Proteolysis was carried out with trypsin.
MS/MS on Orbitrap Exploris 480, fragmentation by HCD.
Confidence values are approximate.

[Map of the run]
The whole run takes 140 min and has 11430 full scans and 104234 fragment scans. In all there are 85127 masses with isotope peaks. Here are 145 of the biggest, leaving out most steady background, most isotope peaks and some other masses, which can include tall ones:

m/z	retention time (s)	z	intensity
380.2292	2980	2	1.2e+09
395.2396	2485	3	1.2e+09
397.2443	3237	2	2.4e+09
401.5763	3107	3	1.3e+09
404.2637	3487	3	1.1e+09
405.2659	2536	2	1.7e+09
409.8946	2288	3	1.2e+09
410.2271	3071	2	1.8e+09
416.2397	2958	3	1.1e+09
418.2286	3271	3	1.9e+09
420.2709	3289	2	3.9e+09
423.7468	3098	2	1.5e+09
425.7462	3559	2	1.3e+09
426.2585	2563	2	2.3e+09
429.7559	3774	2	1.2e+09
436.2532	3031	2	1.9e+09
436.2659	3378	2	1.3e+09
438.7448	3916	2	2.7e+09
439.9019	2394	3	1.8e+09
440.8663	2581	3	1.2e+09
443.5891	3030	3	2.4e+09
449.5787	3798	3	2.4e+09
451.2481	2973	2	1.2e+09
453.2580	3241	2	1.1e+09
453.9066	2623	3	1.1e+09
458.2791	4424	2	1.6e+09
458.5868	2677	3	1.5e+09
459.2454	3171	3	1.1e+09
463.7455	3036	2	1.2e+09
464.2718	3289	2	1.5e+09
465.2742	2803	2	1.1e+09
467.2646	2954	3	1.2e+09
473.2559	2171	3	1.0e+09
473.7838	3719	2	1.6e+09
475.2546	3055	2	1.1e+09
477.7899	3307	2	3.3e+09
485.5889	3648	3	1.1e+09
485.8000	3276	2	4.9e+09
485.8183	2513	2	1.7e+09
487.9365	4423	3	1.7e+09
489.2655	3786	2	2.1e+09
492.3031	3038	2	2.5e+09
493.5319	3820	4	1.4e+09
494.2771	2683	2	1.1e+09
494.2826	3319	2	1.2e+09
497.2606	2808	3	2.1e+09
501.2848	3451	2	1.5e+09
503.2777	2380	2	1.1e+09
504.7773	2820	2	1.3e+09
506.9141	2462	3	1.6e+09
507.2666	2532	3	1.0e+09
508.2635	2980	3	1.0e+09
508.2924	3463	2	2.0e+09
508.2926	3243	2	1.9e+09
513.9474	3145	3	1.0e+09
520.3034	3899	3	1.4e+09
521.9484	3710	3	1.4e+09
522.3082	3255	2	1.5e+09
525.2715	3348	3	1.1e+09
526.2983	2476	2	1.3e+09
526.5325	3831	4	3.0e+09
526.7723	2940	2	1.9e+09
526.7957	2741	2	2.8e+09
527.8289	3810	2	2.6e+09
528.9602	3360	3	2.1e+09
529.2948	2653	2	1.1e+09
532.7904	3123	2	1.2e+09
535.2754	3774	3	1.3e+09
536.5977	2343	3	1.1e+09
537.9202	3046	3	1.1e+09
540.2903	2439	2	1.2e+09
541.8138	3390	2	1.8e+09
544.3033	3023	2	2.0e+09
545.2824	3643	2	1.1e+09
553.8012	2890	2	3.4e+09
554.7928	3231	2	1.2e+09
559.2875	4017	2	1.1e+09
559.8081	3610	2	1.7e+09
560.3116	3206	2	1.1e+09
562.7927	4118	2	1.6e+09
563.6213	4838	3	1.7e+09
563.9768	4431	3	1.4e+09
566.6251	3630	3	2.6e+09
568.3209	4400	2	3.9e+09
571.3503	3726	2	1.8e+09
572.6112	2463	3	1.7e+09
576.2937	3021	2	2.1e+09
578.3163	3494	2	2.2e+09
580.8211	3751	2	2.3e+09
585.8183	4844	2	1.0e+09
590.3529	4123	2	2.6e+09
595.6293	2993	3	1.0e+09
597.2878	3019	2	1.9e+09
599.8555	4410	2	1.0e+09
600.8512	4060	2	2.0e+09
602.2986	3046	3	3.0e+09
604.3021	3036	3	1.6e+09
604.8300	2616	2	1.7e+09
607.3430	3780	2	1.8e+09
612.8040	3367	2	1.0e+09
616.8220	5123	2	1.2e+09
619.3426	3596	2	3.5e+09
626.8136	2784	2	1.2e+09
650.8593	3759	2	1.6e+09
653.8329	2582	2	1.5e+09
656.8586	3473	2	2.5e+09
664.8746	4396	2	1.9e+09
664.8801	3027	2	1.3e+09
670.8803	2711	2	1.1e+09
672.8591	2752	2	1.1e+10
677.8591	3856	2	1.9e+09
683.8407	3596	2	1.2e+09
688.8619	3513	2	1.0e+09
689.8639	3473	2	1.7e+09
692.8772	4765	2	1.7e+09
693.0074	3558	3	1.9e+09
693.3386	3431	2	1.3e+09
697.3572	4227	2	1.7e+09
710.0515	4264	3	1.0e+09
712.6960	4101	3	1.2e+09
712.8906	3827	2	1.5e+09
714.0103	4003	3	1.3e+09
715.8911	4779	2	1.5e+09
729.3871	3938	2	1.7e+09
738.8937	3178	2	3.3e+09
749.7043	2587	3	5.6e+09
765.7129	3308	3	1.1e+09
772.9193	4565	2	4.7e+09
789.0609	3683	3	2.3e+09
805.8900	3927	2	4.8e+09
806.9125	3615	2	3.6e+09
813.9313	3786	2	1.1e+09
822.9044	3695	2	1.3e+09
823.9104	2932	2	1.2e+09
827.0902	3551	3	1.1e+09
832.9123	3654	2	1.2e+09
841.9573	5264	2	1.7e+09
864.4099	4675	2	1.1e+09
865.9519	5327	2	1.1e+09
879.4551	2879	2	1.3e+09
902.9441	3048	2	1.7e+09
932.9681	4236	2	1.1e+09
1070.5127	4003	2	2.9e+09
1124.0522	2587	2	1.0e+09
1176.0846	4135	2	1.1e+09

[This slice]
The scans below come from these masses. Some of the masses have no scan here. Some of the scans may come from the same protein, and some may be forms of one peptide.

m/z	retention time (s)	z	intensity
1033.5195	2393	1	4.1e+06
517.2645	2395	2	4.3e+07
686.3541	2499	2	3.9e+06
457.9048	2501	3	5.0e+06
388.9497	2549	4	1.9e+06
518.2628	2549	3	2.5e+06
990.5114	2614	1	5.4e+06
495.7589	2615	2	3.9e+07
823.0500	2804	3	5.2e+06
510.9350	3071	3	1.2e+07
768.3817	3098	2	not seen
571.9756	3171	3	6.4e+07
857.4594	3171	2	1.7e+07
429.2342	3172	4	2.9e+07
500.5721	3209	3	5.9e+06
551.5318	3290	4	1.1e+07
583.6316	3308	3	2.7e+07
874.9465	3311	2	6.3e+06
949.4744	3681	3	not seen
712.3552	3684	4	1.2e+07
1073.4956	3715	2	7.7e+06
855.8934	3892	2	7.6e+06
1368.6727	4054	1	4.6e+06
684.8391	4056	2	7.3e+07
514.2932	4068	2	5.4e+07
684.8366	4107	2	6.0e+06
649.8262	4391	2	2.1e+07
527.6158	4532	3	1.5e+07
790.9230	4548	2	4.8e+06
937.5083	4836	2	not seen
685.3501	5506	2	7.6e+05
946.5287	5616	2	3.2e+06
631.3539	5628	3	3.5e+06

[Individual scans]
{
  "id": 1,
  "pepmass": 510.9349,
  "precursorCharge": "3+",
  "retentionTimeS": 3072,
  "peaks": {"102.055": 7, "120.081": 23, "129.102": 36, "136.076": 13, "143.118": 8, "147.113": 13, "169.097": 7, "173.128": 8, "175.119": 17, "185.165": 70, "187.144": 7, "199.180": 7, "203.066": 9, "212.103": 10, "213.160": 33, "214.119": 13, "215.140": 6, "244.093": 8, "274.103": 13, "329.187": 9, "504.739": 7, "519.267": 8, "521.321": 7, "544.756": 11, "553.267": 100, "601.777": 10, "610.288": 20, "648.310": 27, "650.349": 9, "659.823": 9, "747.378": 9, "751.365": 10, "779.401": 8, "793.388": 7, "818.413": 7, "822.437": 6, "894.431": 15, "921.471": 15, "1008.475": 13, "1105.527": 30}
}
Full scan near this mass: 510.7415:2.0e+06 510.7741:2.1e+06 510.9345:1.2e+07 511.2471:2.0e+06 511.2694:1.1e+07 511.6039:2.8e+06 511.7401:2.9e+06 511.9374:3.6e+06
Explained peaks:
- 102.055: imm E
- 120.081: imm F
- 175.119: y1
- 185.165: a2
- 212.103: internal NP
- 213.160: b2
- 214.119: internal VN
- 504.739: y8 2+
- 521.321: y4
- 544.756: y9-NH3 2+
- 553.267: y9 2+
- 601.777: y10-NH3 2+
- 610.288: y10 2+
- 659.823: y11 2+
- 779.401: y6
- 894.431: y7
- 1008.475: y8
- 1105.527: y9
First choice: LVVNPNDEEAFKR
Confidence: 0.99
Lower-ranked matches: none
Source protein: DNA 3'-5' helicase (DWX27_00445, A0AAQ0LQZ2, Bacteroides intestinalis)

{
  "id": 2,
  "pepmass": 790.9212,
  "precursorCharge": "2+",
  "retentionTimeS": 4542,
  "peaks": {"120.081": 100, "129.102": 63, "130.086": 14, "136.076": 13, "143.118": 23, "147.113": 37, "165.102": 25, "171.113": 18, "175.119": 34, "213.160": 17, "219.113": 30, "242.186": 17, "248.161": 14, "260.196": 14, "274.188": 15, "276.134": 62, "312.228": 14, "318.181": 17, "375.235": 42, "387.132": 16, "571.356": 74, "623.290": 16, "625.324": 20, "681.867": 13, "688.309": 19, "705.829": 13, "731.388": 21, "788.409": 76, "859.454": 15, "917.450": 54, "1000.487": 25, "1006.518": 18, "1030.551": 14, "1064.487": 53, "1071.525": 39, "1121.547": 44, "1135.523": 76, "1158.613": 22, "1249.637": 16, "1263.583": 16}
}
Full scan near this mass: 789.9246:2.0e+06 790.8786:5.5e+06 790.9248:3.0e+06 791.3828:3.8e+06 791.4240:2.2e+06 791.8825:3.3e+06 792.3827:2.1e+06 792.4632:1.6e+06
Explained peaks:
- 120.081: imm F
- 129.102: y1-H2O
- 130.086: y1-NH3
- 147.113: y1
- 219.113: b2
- 242.186: y2-H2O
- 260.196: y2
- 625.324: y11 2+
- 681.867: y12 2+
- 788.409: y7
- 859.454: y8
- 1006.518: y9
- 1121.547: y10
- 1249.637: y11
First choice: FALKDFAEGENVIK
Confidence: 0.99
Lower-ranked matches: none
Source protein: Altronate dehydratase (DWW10_16200, A0A412Y2H8, Bacteroides intestinalis)
Further peaks fit a co-eluting peptide: GIFQAM[Oxidation]EGC[Carbamidomethyl]PVTVR, 2+, precursor 790.88. Ions: b2 171.113, y1 175.119, y2 274.188, b3 318.181, y3 375.235, y5 571.356, y6 731.388, y8 917.450, y9 1064.487, y10 1135.523, y11 1263.583

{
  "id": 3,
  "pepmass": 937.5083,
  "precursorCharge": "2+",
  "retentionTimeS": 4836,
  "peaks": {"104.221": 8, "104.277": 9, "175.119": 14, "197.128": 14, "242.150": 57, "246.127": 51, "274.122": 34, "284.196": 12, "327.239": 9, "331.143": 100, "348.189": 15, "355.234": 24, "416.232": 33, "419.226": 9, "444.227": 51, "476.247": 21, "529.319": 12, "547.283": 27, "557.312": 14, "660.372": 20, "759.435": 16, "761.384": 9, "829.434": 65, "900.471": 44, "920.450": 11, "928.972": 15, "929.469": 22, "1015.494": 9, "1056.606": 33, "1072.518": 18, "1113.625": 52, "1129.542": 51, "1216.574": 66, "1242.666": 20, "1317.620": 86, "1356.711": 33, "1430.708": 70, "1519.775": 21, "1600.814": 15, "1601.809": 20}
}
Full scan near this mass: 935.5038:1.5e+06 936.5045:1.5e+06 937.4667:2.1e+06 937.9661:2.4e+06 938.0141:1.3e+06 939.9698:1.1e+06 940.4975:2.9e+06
Explained peaks:
- 242.150: b3
- 284.196: internal AVL
- 327.239: a4
- 348.189: y4
- 355.234: b4
- 419.226: y5
- 476.247: y6
- 547.283: y7
- 557.312: y13 2+
- 660.372: y8
- 759.435: y9
- 761.384: b7
- 1056.606: y12
- 1113.625: y13
- 1242.666: y14
- 1356.711: y15
- 1519.775: y16
First choice: AAVLYNEGPSLVIAGAGSGK
Confidence: 0.99
Lower-ranked matches: none
Source protein: DNA 3'-5' helicase (DWX27_00445, A0AAQ0LQZ2, Bacteroides intestinalis)
Further peaks fit a co-eluting peptide: C[Carbamidomethyl]IGILTSGGDAPGMNAAIR, 2+, precursor 937.46. Ions: y1 175.119, b2 274.122, b3 331.143, b4 444.227, y8 829.434, y9 900.471, y10 1015.494, y11 1072.518, y12 1129.542, y13 1216.574, y14 1317.620, y15 1430.708, y17 1600.814

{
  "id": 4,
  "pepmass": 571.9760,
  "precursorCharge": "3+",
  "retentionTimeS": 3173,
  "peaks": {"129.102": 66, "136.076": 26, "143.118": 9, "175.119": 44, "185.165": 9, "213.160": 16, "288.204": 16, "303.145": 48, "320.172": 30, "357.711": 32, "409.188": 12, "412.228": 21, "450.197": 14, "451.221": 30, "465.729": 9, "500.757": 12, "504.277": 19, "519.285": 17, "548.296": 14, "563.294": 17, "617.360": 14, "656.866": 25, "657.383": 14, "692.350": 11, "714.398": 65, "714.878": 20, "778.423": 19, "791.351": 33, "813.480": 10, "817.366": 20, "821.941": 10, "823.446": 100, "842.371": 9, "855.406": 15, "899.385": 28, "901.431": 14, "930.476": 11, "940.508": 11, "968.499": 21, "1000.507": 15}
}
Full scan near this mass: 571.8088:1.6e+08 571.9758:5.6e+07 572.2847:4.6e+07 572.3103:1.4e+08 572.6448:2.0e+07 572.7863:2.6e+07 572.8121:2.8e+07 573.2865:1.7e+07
Explained peaks:
- 175.119: y1
- 288.204: y2
- 357.711: y6 2+
- 451.221: b8 2+
- 500.757: b9 2+
- 504.277: y4
- 519.285: y13 3+
- 548.296: y14 3+
- 617.360: y5
- 656.866: y11 2+
- 778.423: y13 2+
- 813.480: y7
- 821.941: y14 2+
- 901.431: b8
- 1000.507: b9
First choice: ASKDERVDVPLSELR
Confidence: 0.99
Lower-ranked matches: none
Source protein: Altronate dehydratase (DWW10_16200, A0A412Y2H8, Bacteroides intestinalis)

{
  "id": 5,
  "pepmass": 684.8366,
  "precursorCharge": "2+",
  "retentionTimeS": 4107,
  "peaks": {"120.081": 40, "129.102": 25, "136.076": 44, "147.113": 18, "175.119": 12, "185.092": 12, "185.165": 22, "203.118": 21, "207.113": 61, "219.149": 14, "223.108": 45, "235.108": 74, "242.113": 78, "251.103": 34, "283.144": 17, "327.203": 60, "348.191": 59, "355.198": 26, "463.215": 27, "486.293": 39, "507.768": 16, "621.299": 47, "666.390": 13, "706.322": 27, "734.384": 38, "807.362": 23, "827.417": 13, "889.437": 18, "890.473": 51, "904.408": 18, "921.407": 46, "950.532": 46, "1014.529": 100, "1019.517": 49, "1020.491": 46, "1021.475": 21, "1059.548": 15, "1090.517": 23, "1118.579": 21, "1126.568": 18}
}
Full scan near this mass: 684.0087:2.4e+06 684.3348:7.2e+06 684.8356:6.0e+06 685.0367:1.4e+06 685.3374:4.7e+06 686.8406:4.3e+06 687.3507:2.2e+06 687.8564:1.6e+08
Explained peaks:
- 136.076: imm Y
- 175.119: y1
- 223.108: a2
- 251.103: b2
- 621.299: y5
- 734.384: y6
- 890.473: y8
- 1019.517: y9
- 1118.579: y10
First choice: SYVEGVLPYGER
Confidence: 0.90
Lower-ranked matches: none
Source protein: Altronate dehydratase (DWW10_16200, A0A412Y2H8, Bacteroides intestinalis)

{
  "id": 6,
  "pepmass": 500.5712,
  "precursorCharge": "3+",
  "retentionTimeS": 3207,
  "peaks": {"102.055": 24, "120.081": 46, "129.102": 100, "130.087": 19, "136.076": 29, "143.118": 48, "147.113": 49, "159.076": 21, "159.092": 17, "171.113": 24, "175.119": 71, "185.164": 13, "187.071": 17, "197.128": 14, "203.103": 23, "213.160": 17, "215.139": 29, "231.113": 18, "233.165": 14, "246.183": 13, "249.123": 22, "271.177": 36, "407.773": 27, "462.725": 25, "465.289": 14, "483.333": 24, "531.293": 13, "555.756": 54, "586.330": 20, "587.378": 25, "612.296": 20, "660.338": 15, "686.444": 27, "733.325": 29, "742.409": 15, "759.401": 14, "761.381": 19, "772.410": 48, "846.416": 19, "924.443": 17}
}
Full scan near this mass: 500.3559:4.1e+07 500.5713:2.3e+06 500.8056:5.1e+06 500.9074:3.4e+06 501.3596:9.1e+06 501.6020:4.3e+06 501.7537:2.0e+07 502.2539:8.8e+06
Explained peaks:
- 102.055: a1
- 120.081: imm F
- 129.102: y1-H2O
- 130.087: y1-NH3
- 136.076: imm Y
- 147.113: y1
- 246.183: y2
- 249.123: a2
- 462.725: y7 2+
- 555.756: y9 2+
- 612.296: y10 2+
- 761.381: y6
- 924.443: y7
First choice: EFLGEYDEDRVK
Confidence: 0.99
Lower-ranked matches: none
Source protein: Altronate dehydratase (DWW10_16200, A0A412Y2H8, Bacteroides intestinalis)

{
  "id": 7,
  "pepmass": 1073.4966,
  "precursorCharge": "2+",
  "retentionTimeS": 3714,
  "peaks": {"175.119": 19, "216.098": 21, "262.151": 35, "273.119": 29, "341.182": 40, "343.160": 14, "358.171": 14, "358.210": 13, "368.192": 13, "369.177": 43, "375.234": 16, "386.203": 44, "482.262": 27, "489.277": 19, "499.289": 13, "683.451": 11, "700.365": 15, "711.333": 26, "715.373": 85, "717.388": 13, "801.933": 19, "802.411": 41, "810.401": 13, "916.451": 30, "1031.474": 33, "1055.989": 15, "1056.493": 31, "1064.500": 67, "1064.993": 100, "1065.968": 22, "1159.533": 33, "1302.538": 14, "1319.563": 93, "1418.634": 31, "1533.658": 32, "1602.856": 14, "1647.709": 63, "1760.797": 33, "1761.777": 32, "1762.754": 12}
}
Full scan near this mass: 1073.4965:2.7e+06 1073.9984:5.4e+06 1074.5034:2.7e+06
Explained peaks:
- 175.119: y1
- 216.098: b2
- 262.151: y2
- 273.119: b3
- 343.160: internal IND
- 358.210: y3-NH3
- 368.192: b4-H2O
- 369.177: b4-NH3
- 375.234: y3
- 386.203: b4
- 482.262: b5-NH3
- 489.277: y4
- 499.289: b5
- 711.333: b7-NH3
- 715.373: y6
- 802.411: y7
- 810.401: b8-NH3
- 916.451: y8
- 1031.474: y9
- 1159.533: y10
- 1302.538: y11-NH3
- 1319.563: y11
- 1418.634: y12
- 1533.658: y13
- 1647.709: y14
- 1760.797: y15
First choice: QSGIINDVC[Carbamidomethyl]QDNSPENLSR
Confidence: 0.99
Lower-ranked matches: none
Source protein: DNA 3'-5' helicase (DWX27_00445, A0AAQ0LQZ2, Bacteroides intestinalis)

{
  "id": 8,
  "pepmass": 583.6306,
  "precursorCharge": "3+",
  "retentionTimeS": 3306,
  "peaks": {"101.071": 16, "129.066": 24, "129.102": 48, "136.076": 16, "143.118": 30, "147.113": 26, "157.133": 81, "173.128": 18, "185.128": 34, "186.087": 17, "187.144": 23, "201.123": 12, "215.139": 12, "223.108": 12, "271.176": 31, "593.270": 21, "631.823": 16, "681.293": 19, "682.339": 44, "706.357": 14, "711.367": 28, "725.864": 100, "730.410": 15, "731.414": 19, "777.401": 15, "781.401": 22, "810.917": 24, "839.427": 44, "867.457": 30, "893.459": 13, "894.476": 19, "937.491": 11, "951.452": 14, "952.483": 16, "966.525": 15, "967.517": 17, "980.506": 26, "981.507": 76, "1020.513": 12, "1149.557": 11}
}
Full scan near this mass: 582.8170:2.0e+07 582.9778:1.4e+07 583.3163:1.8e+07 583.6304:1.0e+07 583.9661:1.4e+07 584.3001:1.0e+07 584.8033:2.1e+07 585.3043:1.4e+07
Explained peaks:
- 101.071: a2
- 129.066: b2
- 129.102: y1-H2O
- 147.113: y1
- 186.087: b3
- 593.270: y5
- 631.823: y11 2+
- 706.357: y6
- 711.367: b8-H2O
- 725.864: y13 2+
- 810.917: y15 2+
- 839.427: y16 2+
- 1020.513: y9
- 1149.557: y10
First choice: AGGISTLEDKALGC[Carbamidomethyl]TQK
Confidence: 0.99
Lower-ranked matches: none
Source protein: Altronate dehydratase (DWW10_16200, A0A412Y2H8, Bacteroides intestinalis)
Further peaks fit a co-eluting peptide: SLVHNMVVGVSEGYKK, 3+, precursor 582.98. Ions: b2 201.123, b7 781.401, y8 867.457, b9 937.491, y9 966.525

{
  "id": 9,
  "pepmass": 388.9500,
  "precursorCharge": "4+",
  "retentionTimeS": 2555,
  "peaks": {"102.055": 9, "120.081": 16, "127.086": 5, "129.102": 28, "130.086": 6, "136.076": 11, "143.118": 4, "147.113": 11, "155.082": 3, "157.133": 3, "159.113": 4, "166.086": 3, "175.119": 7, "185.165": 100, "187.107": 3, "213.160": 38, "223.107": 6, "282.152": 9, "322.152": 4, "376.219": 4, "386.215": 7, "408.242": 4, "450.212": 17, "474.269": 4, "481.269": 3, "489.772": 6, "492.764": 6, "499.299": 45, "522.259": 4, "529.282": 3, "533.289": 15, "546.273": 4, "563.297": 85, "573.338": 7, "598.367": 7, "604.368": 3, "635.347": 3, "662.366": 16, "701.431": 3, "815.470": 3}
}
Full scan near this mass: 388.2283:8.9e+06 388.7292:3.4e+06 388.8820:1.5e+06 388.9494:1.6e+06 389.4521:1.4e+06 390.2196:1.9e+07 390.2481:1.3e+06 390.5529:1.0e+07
Explained peaks:
- 102.055: imm E
- 120.081: imm F
- 129.102: y1-H2O
- 130.086: y1-NH3
- 147.113: y1
- 376.219: y6 2+
- 604.368: y5
First choice: C[Carbamidomethyl]RNEELFKETVK
Confidence: 0.90
Lower-ranked matches: none
Source protein: Altronate dehydratase (DWW10_16200, A0A412Y2H8, Bacteroides intestinalis)
Further peaks fit a co-eluting peptide: VSYNKVELGR, 3+, precursor 388.88. Ions: y1 175.119, b2 187.107, y4 474.269, y5 573.338, y6 701.431, y7 815.470

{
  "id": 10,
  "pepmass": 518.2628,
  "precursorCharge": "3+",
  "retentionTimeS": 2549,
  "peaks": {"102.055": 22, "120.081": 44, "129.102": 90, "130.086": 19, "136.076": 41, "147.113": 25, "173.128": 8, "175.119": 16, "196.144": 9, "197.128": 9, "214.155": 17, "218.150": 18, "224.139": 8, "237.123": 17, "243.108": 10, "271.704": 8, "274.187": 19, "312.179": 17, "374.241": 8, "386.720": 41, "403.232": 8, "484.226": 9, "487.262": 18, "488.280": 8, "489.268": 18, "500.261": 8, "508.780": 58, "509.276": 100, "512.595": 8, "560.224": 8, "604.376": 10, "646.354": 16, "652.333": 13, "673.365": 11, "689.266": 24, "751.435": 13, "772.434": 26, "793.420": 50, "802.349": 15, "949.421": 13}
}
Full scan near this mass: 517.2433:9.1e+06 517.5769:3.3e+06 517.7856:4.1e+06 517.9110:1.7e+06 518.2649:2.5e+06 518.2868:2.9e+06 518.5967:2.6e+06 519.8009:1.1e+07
Explained peaks:
- 102.055: imm E
- 120.081: imm F
- 129.102: y1-H2O
- 130.086: y1-NH3
- 147.113: y1
- 488.280: y8-H2O 2+
- 512.595: precursor-NH3 3+
- 560.224: b4
- 689.266: b5
- 751.435: y6
- 802.349: b6
- 949.421: b7
First choice: C[Carbamidomethyl]RNEELFKETVK
Confidence: 0.90
Lower-ranked matches: none
Source protein: Altronate dehydratase (DWW10_16200, A0A412Y2H8, Bacteroides intestinalis)

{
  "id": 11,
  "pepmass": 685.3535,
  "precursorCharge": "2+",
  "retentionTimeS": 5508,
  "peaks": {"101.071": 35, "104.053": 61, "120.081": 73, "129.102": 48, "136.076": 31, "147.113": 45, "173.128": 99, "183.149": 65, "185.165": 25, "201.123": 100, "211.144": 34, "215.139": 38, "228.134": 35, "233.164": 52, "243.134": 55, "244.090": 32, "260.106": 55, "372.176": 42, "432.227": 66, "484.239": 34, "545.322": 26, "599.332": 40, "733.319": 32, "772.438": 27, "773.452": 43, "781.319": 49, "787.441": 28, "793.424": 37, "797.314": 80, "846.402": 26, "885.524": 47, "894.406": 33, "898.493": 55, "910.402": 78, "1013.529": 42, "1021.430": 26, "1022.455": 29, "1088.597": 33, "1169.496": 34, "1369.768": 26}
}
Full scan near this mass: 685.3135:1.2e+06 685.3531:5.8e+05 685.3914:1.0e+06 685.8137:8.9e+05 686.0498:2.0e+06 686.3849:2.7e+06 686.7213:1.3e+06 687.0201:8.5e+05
Explained peaks:
- 101.071: a2
- 120.081: imm F
- 129.102: y1-H2O
- 136.076: imm Y
- 147.113: y1
- 244.090: b3
- 898.493: y7
- 1013.529: y8
First choice: GADIDNILYFTK
Confidence: 0.90
Lower-ranked matches: none
Source protein: DNA 3'-5' helicase (DWX27_00445, A0AAQ0LQZ2, Bacteroides intestinalis)

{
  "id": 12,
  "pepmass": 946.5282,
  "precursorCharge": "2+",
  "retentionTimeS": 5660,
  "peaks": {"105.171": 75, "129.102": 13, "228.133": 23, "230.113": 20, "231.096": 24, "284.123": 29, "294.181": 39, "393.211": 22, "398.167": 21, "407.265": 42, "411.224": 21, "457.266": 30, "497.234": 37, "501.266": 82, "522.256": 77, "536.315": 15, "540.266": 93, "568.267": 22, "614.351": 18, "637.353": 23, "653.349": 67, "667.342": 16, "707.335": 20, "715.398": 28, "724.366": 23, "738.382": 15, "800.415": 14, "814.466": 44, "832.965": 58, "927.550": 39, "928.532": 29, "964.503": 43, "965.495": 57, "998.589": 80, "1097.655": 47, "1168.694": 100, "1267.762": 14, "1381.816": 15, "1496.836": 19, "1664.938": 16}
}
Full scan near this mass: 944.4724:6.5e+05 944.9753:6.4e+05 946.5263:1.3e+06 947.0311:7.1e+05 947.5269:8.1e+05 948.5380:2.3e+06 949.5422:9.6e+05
Explained peaks:
- 129.102: y1-H2O
- 228.133: b2
- 284.123: internal PAD
- 398.167: internal NPAD
- 497.234: internal PADNV
- 501.266: y5
- 614.351: y6
- 707.335: b7-NH3
- 715.398: y7
- 724.366: b7
- 814.466: y8
- 832.965: y17 2+
- 927.550: y9
- 965.495: b10
- 998.589: y10
- 1097.655: y11
- 1168.694: y12
- 1267.762: y13
- 1381.816: y14
- 1496.836: y15
- 1664.938: y17
First choice: INPADNVAVAIVTLPAGEK
Confidence: 0.99
Lower-ranked matches: none
Source protein: Altronate dehydratase (DWW10_16200, A0A412Y2H8, Bacteroides intestinalis)

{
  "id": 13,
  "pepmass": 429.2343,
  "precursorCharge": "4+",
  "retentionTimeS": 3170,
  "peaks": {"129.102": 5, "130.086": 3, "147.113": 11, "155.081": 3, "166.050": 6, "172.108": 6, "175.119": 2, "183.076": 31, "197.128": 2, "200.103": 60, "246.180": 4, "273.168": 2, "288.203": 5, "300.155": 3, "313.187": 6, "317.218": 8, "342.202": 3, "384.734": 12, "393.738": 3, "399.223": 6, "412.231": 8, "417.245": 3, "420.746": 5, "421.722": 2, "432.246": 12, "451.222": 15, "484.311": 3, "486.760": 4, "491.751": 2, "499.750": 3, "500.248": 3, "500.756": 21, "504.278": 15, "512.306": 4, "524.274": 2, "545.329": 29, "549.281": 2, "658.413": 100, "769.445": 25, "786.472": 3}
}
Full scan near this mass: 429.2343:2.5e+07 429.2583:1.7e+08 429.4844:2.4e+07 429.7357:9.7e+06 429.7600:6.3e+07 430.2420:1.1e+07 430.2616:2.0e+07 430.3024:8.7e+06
Same neutral mass as scan 4, at another charge and at about the same time. The peaks in common include scan 4's b8 2+, b9 2+, y1, y2 and y4.
Explained peaks:
- 175.119: y1
- 288.203: y2
- 417.245: y3
- 451.222: b8 2+
- 491.751: b9-H2O 2+
- 500.756: b9 2+
- 504.278: y4
- 549.281: b10 2+
First choice: ASKDERVDVPLSELR
Confidence: 0.90
Lower-ranked matches: none
Source protein: Altronate dehydratase (DWW10_16200, A0A412Y2H8, Bacteroides intestinalis)
Further peaks fit a co-eluting peptide: AQLLDAVK, 2+, precursor 429.26. Ions: y1 147.113, b2 200.103, y2 246.180, b3 313.187, y3 317.218, y4 432.246, y5 545.329, y6 658.413, y7 786.472

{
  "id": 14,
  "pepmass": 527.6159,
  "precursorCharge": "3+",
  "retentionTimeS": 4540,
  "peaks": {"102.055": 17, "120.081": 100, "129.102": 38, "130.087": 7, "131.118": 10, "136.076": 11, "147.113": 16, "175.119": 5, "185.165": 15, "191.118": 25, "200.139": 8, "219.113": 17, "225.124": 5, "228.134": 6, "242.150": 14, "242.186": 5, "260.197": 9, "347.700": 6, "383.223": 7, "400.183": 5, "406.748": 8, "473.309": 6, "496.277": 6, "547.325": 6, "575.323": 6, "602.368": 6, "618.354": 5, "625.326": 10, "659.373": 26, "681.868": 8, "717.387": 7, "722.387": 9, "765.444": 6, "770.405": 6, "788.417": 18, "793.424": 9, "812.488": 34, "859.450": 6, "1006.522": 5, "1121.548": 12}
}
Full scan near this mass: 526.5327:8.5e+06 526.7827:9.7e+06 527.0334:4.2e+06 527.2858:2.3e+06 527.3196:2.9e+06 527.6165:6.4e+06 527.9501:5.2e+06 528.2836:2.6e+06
Same neutral mass as scan 2, in a different charge state and at about the same time. The peaks in common include that scan's y1, y2, y7, y8, y9, y10, y11 2+ and y12 2+.
Explained peaks:
- 102.055: imm E
- 120.081: imm F
- 129.102: y1-H2O
- 130.087: y1-NH3
- 147.113: y1
- 191.118: a2
- 219.113: b2
- 242.186: y2-H2O
- 260.197: y2
- 400.183: internal GENV
- 473.309: y4
- 547.325: a5
- 575.323: b5
- 625.326: y11 2+
- 659.373: y6
- 681.868: y12 2+
- 717.387: y13 2+
- 722.387: b6
- 770.405: y7-H2O
- 788.417: y7
- 793.424: b7
- 859.450: y8
- 1006.522: y9
- 1121.548: y10
First choice: FALKDFAEGENVIK
Confidence: 0.99
Lower-ranked matches: none
Source protein: Altronate dehydratase (DWW10_16200, A0A412Y2H8, Bacteroides intestinalis)

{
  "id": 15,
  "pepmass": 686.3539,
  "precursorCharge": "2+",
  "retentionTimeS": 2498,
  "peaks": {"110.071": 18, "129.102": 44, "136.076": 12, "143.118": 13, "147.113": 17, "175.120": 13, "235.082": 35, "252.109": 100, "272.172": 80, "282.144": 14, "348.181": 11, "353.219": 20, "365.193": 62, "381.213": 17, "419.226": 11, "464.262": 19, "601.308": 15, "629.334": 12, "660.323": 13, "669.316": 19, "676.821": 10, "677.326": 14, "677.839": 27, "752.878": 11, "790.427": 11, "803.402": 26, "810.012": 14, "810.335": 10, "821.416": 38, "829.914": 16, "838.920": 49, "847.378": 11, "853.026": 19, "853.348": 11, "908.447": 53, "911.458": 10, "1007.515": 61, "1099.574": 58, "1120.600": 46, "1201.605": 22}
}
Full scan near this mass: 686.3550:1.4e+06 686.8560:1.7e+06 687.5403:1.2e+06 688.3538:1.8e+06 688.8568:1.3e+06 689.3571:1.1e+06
Explained peaks:
- 110.071: imm H
- 129.102: y1-H2O
- 136.076: imm Y
- 147.113: y1
- 235.082: b2-NH3
- 252.109: b2
- 365.193: b3
- 419.226: y4
- 464.262: b4
- 629.334: y12 2+
- 677.839: precursor-NH3 2+
- 790.427: b8
- 803.402: y8-H2O
- 821.416: y8
- 908.447: y9
- 1007.515: y10
- 1120.600: y11
First choice: NHLVSPAAYASNK
Confidence: 0.99
Lower-ranked matches: none
Source protein: DNA 3'-5' helicase (DWX27_00445, A0AAQ0LQZ2, Bacteroides intestinalis)

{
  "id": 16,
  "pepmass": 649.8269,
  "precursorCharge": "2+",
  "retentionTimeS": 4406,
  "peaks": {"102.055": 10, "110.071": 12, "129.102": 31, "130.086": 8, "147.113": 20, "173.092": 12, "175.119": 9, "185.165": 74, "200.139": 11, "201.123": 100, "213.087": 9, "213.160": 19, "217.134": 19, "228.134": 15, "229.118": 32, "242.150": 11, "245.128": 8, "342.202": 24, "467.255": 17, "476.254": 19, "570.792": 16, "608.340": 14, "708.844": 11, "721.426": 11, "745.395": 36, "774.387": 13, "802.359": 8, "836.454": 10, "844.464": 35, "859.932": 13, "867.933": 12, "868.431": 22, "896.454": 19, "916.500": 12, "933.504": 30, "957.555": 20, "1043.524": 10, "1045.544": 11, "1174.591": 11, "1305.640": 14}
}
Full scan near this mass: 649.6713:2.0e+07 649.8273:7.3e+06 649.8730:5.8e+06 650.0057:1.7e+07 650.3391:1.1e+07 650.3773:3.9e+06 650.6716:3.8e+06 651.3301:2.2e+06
Explained peaks:
- 129.102: y1-H2O
- 130.086: y1-NH3
- 147.113: y1
- 228.134: a3
- 476.254: y4
- 570.792: y10 2+
- 896.454: y8
- 1043.524: y9
First choice: GTPFGTYVPTMK
Confidence: 0.90
Lower-ranked matches: none
Source protein: Altronate dehydratase (DWW10_16200, A0A412Y2H8, Bacteroides intestinalis)
Further peaks fit a co-eluting peptide: VINLDKDSEPDIYNAIK, 3+, precursor 649.67. Ions: b2 213.160, y5 608.340, y6 721.426, y7 836.454, y8 933.504

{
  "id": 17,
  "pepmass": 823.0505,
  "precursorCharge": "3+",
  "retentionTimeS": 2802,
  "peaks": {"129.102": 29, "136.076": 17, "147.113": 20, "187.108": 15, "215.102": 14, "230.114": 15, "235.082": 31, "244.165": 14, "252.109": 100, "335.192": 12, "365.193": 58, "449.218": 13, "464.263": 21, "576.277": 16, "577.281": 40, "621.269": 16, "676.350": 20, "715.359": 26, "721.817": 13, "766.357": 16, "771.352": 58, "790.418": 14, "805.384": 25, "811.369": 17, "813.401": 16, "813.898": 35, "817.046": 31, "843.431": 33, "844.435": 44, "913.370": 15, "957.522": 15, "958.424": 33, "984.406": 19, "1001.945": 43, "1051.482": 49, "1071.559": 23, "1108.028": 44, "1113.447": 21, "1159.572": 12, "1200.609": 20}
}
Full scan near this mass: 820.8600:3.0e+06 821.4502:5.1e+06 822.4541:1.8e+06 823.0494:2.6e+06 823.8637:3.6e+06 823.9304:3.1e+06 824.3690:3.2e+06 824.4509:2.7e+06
Explained peaks:
- 129.102: y1-H2O
- 136.076: imm Y
- 147.113: y1
- 187.108: internal VS
- 235.082: b2-NH3
- 252.109: b2
- 365.193: b3
- 449.218: y4
- 464.263: b4
- 621.269: y6
- 721.817: y13 2+
- 790.418: b8
- 817.046: precursor-NH3 3+
- 913.370: y8
- 958.424: y18 2+
- 984.406: y9
- 1001.945: y19 2+
- 1051.482: y20 2+
- 1108.028: y21 2+
- 1113.447: y10
First choice: NHLVSPAAYASNKEAYEGDC[Carbamidomethyl]AAK isolated at M+1
Confidence: 0.99
Lower-ranked matches: none
Source protein: DNA 3'-5' helicase (DWX27_00445, A0AAQ0LQZ2, Bacteroides intestinalis)

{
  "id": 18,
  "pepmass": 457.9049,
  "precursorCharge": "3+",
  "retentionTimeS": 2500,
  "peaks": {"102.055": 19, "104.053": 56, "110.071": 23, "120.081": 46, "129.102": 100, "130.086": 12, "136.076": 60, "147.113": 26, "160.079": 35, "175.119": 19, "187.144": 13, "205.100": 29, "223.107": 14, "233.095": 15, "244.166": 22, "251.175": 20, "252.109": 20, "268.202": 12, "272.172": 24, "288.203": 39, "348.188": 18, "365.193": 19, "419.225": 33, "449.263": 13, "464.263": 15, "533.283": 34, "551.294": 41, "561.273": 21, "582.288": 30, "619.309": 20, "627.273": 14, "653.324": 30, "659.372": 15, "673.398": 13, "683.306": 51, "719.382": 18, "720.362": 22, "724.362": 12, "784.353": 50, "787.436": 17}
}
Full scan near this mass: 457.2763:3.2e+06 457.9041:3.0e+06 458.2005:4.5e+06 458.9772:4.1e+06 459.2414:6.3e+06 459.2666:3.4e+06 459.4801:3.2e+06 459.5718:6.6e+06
The same neutral mass as scan 15, at another charge and at about the same time. Recurring here: scan 15's b2, b3, b4, y1 and y4.
Explained peaks:
- 110.071: imm H
- 129.102: y1-H2O
- 130.086: y1-NH3
- 136.076: imm Y
- 147.113: y1
- 252.109: b2
- 348.188: y3
- 365.193: b3
- 419.225: y4
- 464.263: b4
- 533.283: b5-H2O
- 551.294: b5
- 582.288: y5
- 653.324: y6
- 719.382: b7
- 724.362: y7
First choice: NHLVSPAAYASNK
Confidence: 0.99
Lower-ranked matches: none
Source protein: DNA 3'-5' helicase (DWX27_00445, A0AAQ0LQZ2, Bacteroides intestinalis)

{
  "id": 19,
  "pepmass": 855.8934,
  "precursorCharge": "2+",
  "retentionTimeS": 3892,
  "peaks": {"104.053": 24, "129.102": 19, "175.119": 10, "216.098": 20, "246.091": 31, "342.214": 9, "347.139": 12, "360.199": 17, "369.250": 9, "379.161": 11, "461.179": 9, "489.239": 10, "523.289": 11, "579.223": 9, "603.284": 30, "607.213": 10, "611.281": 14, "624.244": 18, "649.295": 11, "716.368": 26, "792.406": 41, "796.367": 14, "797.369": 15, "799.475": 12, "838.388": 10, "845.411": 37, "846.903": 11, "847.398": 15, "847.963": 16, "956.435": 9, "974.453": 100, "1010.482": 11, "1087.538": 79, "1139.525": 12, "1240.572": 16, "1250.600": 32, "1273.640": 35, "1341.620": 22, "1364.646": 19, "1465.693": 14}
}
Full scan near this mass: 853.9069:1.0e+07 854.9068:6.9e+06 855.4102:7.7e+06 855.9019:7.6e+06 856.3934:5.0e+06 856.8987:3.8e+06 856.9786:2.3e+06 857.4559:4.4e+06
Explained peaks:
- 104.053: imm M
- 175.119: y1
- 216.098: internal NT
- 246.091: b2
- 347.139: b3
- 360.199: y3
- 379.161: internal TNY
- 461.179: b4
- 489.239: y4
- 603.284: y5
- 607.213: b5-NH3
- 624.244: b5
- 716.368: y6
- 845.411: y7
- 956.435: y8-H2O
- 974.453: y8
- 1087.538: y9
- 1250.600: y10
- 1364.646: y11
- 1465.693: y12
First choice: MNTNYIEELNEGQR
Confidence: 0.99
Lower-ranked matches: none
Source protein: DNA 3'-5' helicase (DWX27_00445, A0AAQ0LQZ2, Bacteroides intestinalis)

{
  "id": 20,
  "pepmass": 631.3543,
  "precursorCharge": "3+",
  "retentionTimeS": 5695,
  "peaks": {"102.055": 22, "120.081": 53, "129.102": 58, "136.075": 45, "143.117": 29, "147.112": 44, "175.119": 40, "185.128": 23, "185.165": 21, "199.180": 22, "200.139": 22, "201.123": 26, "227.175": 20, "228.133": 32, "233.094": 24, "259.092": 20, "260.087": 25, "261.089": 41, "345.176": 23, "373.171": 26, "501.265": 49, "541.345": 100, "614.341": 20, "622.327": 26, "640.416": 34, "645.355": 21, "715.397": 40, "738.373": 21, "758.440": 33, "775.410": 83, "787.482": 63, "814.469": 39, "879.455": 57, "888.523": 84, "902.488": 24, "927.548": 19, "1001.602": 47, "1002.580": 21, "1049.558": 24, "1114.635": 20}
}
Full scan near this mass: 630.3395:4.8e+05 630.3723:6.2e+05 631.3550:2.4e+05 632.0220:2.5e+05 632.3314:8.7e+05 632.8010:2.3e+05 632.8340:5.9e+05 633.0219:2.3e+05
Same neutral mass as scan 12, at another charge. Recurring here: that scan's b2, y5, y7, y8 and y9.
Explained peaks:
- 102.055: imm E
- 129.102: y1-H2O
- 147.112: y1
- 200.139: a2
- 228.133: b2
- 501.265: y5
- 715.397: y7
- 814.469: y8
- 927.548: y9
First choice: INPADNVAVAIVTLPAGEK
Confidence: 0.90
Lower-ranked matches: none
Source protein: Altronate dehydratase (DWW10_16200, A0A412Y2H8, Bacteroides intestinalis)

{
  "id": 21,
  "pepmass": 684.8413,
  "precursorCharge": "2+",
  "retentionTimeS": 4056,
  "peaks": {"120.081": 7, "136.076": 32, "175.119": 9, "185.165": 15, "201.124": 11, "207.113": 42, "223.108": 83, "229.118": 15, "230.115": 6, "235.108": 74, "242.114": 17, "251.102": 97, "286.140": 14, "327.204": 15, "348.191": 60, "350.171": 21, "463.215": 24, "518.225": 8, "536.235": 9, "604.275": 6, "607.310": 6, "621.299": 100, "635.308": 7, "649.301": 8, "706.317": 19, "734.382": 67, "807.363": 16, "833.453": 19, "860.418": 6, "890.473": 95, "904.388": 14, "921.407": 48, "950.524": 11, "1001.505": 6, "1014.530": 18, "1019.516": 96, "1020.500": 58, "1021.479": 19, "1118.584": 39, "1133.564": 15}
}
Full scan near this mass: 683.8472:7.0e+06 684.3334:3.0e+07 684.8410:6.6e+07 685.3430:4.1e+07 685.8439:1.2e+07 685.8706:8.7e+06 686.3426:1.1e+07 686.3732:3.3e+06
Same precursor as scan 5. The peaks in common include that scan's b2, y1, y5, y6, y8, y9 and y10.
Explained peaks:
- 136.076: imm Y
- 175.119: y1
- 201.124: internal VE-CO
- 223.108: a2
- 229.118: internal VE
- 251.102: b2
- 286.140: internal VEG
- 350.171: b3
- 518.225: b5-H2O
- 536.235: b5
- 604.275: y5-NH3
- 607.310: a6
- 621.299: y5
- 635.308: b6
- 734.382: y6
- 833.453: y7
- 890.473: y8
- 1001.505: y9-H2O
- 1019.516: y9
- 1118.584: y10
First choice: SYVEGVLPYGER
Confidence: 0.99
Lower-ranked matches: none
Source protein: Altronate dehydratase (DWW10_16200, A0A412Y2H8, Bacteroides intestinalis)

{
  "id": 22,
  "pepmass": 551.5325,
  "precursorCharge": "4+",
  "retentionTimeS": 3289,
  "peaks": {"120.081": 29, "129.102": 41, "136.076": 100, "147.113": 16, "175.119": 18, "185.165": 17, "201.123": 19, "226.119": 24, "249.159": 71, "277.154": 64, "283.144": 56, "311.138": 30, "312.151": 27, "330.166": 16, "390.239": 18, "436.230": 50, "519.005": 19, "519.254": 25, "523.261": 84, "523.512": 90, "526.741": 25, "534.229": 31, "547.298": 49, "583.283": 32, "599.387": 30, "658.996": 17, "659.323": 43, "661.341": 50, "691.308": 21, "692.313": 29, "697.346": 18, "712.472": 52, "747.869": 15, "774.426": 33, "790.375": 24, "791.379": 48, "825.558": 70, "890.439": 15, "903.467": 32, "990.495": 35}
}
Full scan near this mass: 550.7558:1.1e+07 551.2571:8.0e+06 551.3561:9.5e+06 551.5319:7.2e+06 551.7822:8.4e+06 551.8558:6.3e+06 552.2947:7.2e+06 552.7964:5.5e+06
Explained peaks:
- 120.081: imm F
- 175.119: y1
- 523.261: y19 4+
- 523.512: y19 4+ M+1
- 526.741: y9 2+
- 583.283: y10 2+
- 697.346: y19 3+
- 747.869: y13 2+
First choice: LPQEAGLSNKIDDESGAFRR
Confidence: 0.90
Lower-ranked matches: none
Source protein: DNA 3'-5' helicase (DWX27_00445, A0AAQ0LQZ2, Bacteroides intestinalis)
Further peaks fit a co-eluting peptide: LSEINPQFR, 2+, precursor 552.29. Ions: b2 201.123, b3 330.166, y4 547.298, y5 661.341, y6 774.426, y7 903.467, y8 990.495

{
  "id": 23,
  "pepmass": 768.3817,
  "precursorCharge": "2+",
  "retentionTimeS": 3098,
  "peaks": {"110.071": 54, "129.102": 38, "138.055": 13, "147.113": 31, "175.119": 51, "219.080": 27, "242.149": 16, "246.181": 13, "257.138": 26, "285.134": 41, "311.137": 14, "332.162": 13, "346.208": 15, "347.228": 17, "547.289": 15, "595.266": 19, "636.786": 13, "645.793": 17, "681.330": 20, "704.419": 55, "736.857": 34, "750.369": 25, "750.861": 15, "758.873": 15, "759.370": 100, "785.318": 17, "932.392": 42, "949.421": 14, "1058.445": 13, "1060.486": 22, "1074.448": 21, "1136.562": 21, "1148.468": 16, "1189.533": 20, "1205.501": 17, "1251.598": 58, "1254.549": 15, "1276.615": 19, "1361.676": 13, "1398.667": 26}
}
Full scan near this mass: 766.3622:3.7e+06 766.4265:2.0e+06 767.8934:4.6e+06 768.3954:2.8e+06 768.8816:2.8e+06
Compared with scan 10, the neutral mass is about 17.02 Da lighter. Recurring here: that scan's y1. Shifted by that mass: scan 10's b6 to 785.318, b7 to 932.392.
Explained peaks:
- 129.102: y1-H2O
- 147.113: y1
- 246.181: y2
- 347.228: y3
- 595.266: b9 2+
- 636.786: b10-H2O 2+
- 645.793: b10 2+
- 759.370: precursor-H2O 2+
- 785.318: b6
- 932.392: b7
- 1060.486: b8
- 1189.533: b9
First choice: C[Pyro-carbamidomethyl]RNEELFKETVK
Confidence: 0.70
Lower-ranked matches: none
Source protein: Altronate dehydratase (DWW10_16200, A0A412Y2H8, Bacteroides intestinalis), if the peptide is right

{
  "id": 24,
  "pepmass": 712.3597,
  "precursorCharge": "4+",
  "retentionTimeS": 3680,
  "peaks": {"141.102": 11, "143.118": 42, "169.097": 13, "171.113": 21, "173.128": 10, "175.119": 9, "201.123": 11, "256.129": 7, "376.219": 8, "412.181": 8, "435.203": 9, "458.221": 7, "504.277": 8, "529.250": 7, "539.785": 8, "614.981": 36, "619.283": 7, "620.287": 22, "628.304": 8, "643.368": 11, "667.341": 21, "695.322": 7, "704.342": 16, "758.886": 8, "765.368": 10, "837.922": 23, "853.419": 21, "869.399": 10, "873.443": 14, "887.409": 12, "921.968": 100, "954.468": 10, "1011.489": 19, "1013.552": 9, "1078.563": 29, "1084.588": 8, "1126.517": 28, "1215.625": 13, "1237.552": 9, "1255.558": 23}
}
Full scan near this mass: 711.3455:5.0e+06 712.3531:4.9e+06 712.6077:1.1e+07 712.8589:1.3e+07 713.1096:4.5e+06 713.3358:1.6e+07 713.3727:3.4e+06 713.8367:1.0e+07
Explained peaks:
- 141.102: internal PA-CO
- 169.097: internal PA
- 173.128: a2
- 175.119: y1
- 201.123: b2
- 256.129: internal PAS
- 458.221: b5-H2O
- 539.785: y9 2+
- 614.981: y17 3+
- 758.886: y13 2+
- 837.922: y15 2+
- 873.443: y16 2+
- 887.409: b10-H2O
- 921.968: y17 2+
- 1078.563: y9
- 1215.625: y10
First choice: VTSSTPASSSVPASAMAVHPGQLIEHER
Confidence: 0.90
Lower-ranked matches: none
Source protein: DNA 3'-5' helicase (DWX27_00445, A0AAQ0LQZ2, Bacteroides intestinalis)
Further peaks fit a co-eluting peptide: GIEDGTWYQGTAK, 2+, precursor 713.33. Ions: b2 171.113, y4 376.219, y5 504.277, y6 667.341, y7 853.419, y8 954.468, y9 1011.489, y10 1126.517, y11 1255.558

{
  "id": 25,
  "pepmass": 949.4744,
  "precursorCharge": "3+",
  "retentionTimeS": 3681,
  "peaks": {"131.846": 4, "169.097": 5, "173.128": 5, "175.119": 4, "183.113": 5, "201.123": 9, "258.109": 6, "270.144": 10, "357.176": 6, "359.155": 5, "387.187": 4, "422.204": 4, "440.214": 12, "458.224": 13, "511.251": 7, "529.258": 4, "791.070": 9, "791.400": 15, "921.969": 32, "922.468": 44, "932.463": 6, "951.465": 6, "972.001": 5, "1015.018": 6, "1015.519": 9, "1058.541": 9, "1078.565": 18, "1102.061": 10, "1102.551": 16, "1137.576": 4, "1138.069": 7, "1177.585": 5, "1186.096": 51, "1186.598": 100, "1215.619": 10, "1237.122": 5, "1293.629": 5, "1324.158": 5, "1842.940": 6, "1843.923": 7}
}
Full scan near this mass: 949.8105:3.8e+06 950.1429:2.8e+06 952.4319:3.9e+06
The same neutral mass as scan 24, in a different charge state and at about the same time. Recurring here: scan 24's b2, y1, y9, y10 and y17 2+.
Explained peaks:
- 169.097: internal PA
- 173.128: a2
- 175.119: y1
- 183.113: b2-H2O
- 201.123: b2
- 270.144: b3-H2O
- 357.176: b4-H2O
- 458.224: b5-H2O
- 921.969: y17 2+
- 922.468: y17 2+ M+1
- 1015.018: y19 2+
- 1015.519: y19 2+ M+1
- 1058.541: y20 2+
- 1078.565: y9
- 1102.061: y21 2+
- 1137.576: y22 2+
- 1138.069: y22 2+ M+1
- 1177.585: y23-NH3 2+
- 1186.096: y23 2+
- 1186.598: y23 2+ M+1
- 1215.619: y10
- 1842.940: y17
First choice: VTSSTPASSSVPASAMAVHPGQLIEHER
Confidence: 0.90
Lower-ranked matches: none
Source protein: DNA 3'-5' helicase (DWX27_00445, A0AAQ0LQZ2, Bacteroides intestinalis)

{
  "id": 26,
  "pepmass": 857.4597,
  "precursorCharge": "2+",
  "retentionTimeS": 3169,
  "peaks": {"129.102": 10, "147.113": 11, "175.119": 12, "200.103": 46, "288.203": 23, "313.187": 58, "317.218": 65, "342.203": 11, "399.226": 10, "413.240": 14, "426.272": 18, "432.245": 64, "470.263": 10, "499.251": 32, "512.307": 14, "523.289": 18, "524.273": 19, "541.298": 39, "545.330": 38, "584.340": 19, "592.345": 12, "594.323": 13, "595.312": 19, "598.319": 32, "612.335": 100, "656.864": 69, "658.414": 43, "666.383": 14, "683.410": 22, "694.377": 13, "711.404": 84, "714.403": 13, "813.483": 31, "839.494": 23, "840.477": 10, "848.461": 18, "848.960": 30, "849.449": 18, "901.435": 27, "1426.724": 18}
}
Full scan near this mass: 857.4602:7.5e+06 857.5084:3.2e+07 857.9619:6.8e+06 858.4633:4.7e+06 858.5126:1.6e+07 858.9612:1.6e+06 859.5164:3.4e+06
The same neutral mass as scan 4, in a different charge state and at about the same time. Shared peaks include scan 4's b8, y1, y2, y7 and y11 2+.
Explained peaks:
- 175.119: y1
- 288.203: y2
- 592.345: y10 2+
- 656.864: y11 2+
- 813.483: y7
- 848.461: precursor-H2O 2+
- 848.960: precursor-H2O 2+ M+1
- 901.435: b8
- 1426.724: b13
First choice: ASKDERVDVPLSELR
Confidence: 0.90
Lower-ranked matches: none
Source protein: Altronate dehydratase (DWW10_16200, A0A412Y2H8, Bacteroides intestinalis)

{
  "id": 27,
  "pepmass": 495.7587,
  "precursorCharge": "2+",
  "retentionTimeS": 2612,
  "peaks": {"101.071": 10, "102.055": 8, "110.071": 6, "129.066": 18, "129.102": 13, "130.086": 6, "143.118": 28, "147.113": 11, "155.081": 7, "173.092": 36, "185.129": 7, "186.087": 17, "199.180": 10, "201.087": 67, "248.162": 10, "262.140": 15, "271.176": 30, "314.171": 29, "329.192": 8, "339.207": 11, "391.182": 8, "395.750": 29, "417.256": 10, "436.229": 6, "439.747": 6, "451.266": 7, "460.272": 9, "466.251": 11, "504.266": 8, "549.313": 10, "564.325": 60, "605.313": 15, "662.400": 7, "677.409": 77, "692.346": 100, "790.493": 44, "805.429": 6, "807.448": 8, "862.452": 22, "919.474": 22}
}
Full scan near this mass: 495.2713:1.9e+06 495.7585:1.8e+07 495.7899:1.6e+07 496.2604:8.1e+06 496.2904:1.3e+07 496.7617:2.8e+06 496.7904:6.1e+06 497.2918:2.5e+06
Relative to scan 8, this peptide measures about 758.37 Da lighter. The peaks in common include that scan's b2, b3 and y1. Shifted by that mass: that scan's y9 to 262.140 (y2 here), y10 to 391.182 (y3 here).
Explained peaks:
- 101.071: a2
- 102.055: imm E
- 129.066: b2
- 129.102: y1-H2O
- 130.086: y1-NH3
- 147.113: y1
- 186.087: b3
- 262.140: y2
- 391.182: y3
- 504.266: y4
- 605.313: y5
- 692.346: y6
- 805.429: y7
- 862.452: y8
- 919.474: y9
First choice: AGGISTLEDK
Confidence: 0.99
Lower-ranked matches: none
Source protein: Altronate dehydratase (DWW10_16200, A0A412Y2H8, Bacteroides intestinalis)
Further peaks fit a co-eluting peptide: AEILFNRK, 2+, precursor 495.79. Ions: b2 201.087, b3 314.171, y3 417.256, y4 564.325, y5 677.409, y6 790.493

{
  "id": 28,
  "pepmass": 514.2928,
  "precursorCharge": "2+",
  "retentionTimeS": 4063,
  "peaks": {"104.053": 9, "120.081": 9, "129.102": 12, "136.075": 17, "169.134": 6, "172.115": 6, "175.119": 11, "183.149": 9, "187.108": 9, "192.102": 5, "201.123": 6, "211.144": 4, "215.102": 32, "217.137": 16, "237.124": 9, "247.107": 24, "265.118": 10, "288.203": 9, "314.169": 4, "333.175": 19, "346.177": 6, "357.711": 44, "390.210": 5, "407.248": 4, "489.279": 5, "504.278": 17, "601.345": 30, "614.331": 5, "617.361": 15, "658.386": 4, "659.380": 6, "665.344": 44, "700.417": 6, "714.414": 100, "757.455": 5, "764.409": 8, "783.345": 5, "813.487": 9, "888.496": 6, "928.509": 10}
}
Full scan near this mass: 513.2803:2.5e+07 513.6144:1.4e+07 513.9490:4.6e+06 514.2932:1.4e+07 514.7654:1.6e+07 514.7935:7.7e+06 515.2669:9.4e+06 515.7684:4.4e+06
Relative to scan 26, the neutral mass is about 686.33 Da lighter. Shared peaks include that scan's y1, y2 and y7. Shifted by that mass: scan 26's b8 to 215.102 (b2 here).
Explained peaks:
- 175.119: y1
- 183.149: internal PL-CO
- 187.108: a2
- 201.123: internal LS
- 211.144: internal PL
- 215.102: b2
- 288.203: y2
- 314.169: b3
- 357.711: y6 2+
- 407.248: y7 2+
- 504.278: y4
- 617.361: y5
- 714.414: y6
- 813.487: y7
- 928.509: y8
First choice: VDVPLSELR
Confidence: 0.99
Lower-ranked matches: none
Source protein: Altronate dehydratase (DWW10_16200, A0A412Y2H8, Bacteroides intestinalis)

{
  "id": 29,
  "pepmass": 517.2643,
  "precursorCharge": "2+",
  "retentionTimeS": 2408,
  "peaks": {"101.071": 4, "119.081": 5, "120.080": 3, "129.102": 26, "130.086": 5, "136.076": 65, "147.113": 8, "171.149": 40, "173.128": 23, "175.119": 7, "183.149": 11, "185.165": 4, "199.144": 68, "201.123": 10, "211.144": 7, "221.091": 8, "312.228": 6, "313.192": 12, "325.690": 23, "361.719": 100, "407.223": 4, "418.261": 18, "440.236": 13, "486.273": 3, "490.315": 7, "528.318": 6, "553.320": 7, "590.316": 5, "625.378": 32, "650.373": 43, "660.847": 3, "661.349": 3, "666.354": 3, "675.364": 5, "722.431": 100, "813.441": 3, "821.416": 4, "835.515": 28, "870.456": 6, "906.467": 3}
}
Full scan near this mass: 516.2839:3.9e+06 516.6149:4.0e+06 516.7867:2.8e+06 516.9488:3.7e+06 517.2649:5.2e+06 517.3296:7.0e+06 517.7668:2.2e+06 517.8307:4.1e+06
Explained peaks:
- 136.076: imm Y
- 175.119: y1
- 221.091: b2
- 325.690: y6 2+
- 407.223: y7 2+
- 440.236: y4
- 553.320: y5
- 650.373: y6
- 813.441: y7
- 870.456: y8
First choice: YGYPIGHAR
Confidence: 0.99
Lower-ranked matches: none
Source protein: Altronate dehydratase (DWW10_16200, A0A412Y2H8, Bacteroides intestinalis)
Further peaks fit a co-eluting peptide: VVLPPQKPR, 2+, precursor 517.33. Ions: b2 199.144, b3 312.228, y5 625.378, y6 722.431, y7 835.515

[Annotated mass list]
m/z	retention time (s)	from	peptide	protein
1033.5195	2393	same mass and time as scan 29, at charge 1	YGYPIGHAR	Altronate dehydratase (A0A412Y2H8)
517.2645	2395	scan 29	YGYPIGHAR	Altronate dehydratase (A0A412Y2H8)
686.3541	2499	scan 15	NHLVSPAAYASNK	DNA 3'-5' helicase (A0AAQ0LQZ2)
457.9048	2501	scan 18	NHLVSPAAYASNK	DNA 3'-5' helicase (A0AAQ0LQZ2)
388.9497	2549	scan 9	C[Carbamidomethyl]RNEELFKETVK	Altronate dehydratase (A0A412Y2H8)
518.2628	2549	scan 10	C[Carbamidomethyl]RNEELFKETVK	Altronate dehydratase (A0A412Y2H8)
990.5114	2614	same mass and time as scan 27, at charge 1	AGGISTLEDK	Altronate dehydratase (A0A412Y2H8)
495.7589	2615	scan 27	AGGISTLEDK	Altronate dehydratase (A0A412Y2H8)
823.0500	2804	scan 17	NHLVSPAAYASNKEAYEGDC[Carbamidomethyl]AAK isolated at M+1	DNA 3'-5' helicase (A0AAQ0LQZ2)
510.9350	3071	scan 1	LVVNPNDEEAFKR	DNA 3'-5' helicase (A0AAQ0LQZ2)
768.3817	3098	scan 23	C[Pyro-carbamidomethyl]RNEELFKETVK (uncertain)	Altronate dehydratase (A0A412Y2H8), if the peptide is right
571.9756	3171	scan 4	ASKDERVDVPLSELR	Altronate dehydratase (A0A412Y2H8)
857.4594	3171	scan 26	ASKDERVDVPLSELR	Altronate dehydratase (A0A412Y2H8)
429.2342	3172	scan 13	ASKDERVDVPLSELR	Altronate dehydratase (A0A412Y2H8)
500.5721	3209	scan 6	EFLGEYDEDRVK	Altronate dehydratase (A0A412Y2H8)
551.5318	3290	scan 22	LPQEAGLSNKIDDESGAFRR	DNA 3'-5' helicase (A0AAQ0LQZ2)
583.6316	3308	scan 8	AGGISTLEDKALGC[Carbamidomethyl]TQK	Altronate dehydratase (A0A412Y2H8)
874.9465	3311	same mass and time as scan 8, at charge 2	AGGISTLEDKALGC[Carbamidomethyl]TQK	Altronate dehydratase (A0A412Y2H8)
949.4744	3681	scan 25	VTSSTPASSSVPASAMAVHPGQLIEHER	DNA 3'-5' helicase (A0AAQ0LQZ2)
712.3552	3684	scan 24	VTSSTPASSSVPASAMAVHPGQLIEHER	DNA 3'-5' helicase (A0AAQ0LQZ2)
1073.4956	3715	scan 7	QSGIINDVC[Carbamidomethyl]QDNSPENLSR	DNA 3'-5' helicase (A0AAQ0LQZ2)
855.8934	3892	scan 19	MNTNYIEELNEGQR	DNA 3'-5' helicase (A0AAQ0LQZ2)
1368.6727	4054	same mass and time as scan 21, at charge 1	SYVEGVLPYGER	Altronate dehydratase (A0A412Y2H8)
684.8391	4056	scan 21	SYVEGVLPYGER	Altronate dehydratase (A0A412Y2H8)
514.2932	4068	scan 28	VDVPLSELR	Altronate dehydratase (A0A412Y2H8)
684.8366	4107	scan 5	SYVEGVLPYGER	Altronate dehydratase (A0A412Y2H8)
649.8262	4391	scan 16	GTPFGTYVPTMK	Altronate dehydratase (A0A412Y2H8)
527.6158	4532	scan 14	FALKDFAEGENVIK	Altronate dehydratase (A0A412Y2H8)
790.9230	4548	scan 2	FALKDFAEGENVIK	Altronate dehydratase (A0A412Y2H8)
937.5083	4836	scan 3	AAVLYNEGPSLVIAGAGSGK	DNA 3'-5' helicase (A0AAQ0LQZ2)
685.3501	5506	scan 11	GADIDNILYFTK	DNA 3'-5' helicase (A0AAQ0LQZ2)
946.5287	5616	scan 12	INPADNVAVAIVTLPAGEK	Altronate dehydratase (A0A412Y2H8)
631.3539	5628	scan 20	INPADNVAVAIVTLPAGEK	Altronate dehydratase (A0A412Y2H8)

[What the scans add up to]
- Scans 1, 3, 7, 11, 15, 17, 18, 19, 22, 24 and 25: 9 peptides of DNA 3'-5' helicase (DWX27_00445, A0AAQ0LQZ2, Bacteroides intestinalis). These scans cover residues 1-34, 150-172, 264-275, 404-416, 495-513, 654-673 and 716-743 of its 784 residues.
- Scans 2, 4, 5, 6, 8, 9, 10, 12, 13, 14, 16, 20, 21, 26, 27, 28 and 29: 11 peptides of Altronate dehydratase (DWW10_16200, A0A412Y2H8, Bacteroides intestinalis). These scans cover residues 8-26, 46-68, 210-221, 246-260, 313-324, 350-366, 370-381 and 418-429 of its 496 residues. Scan 23 may belong here too.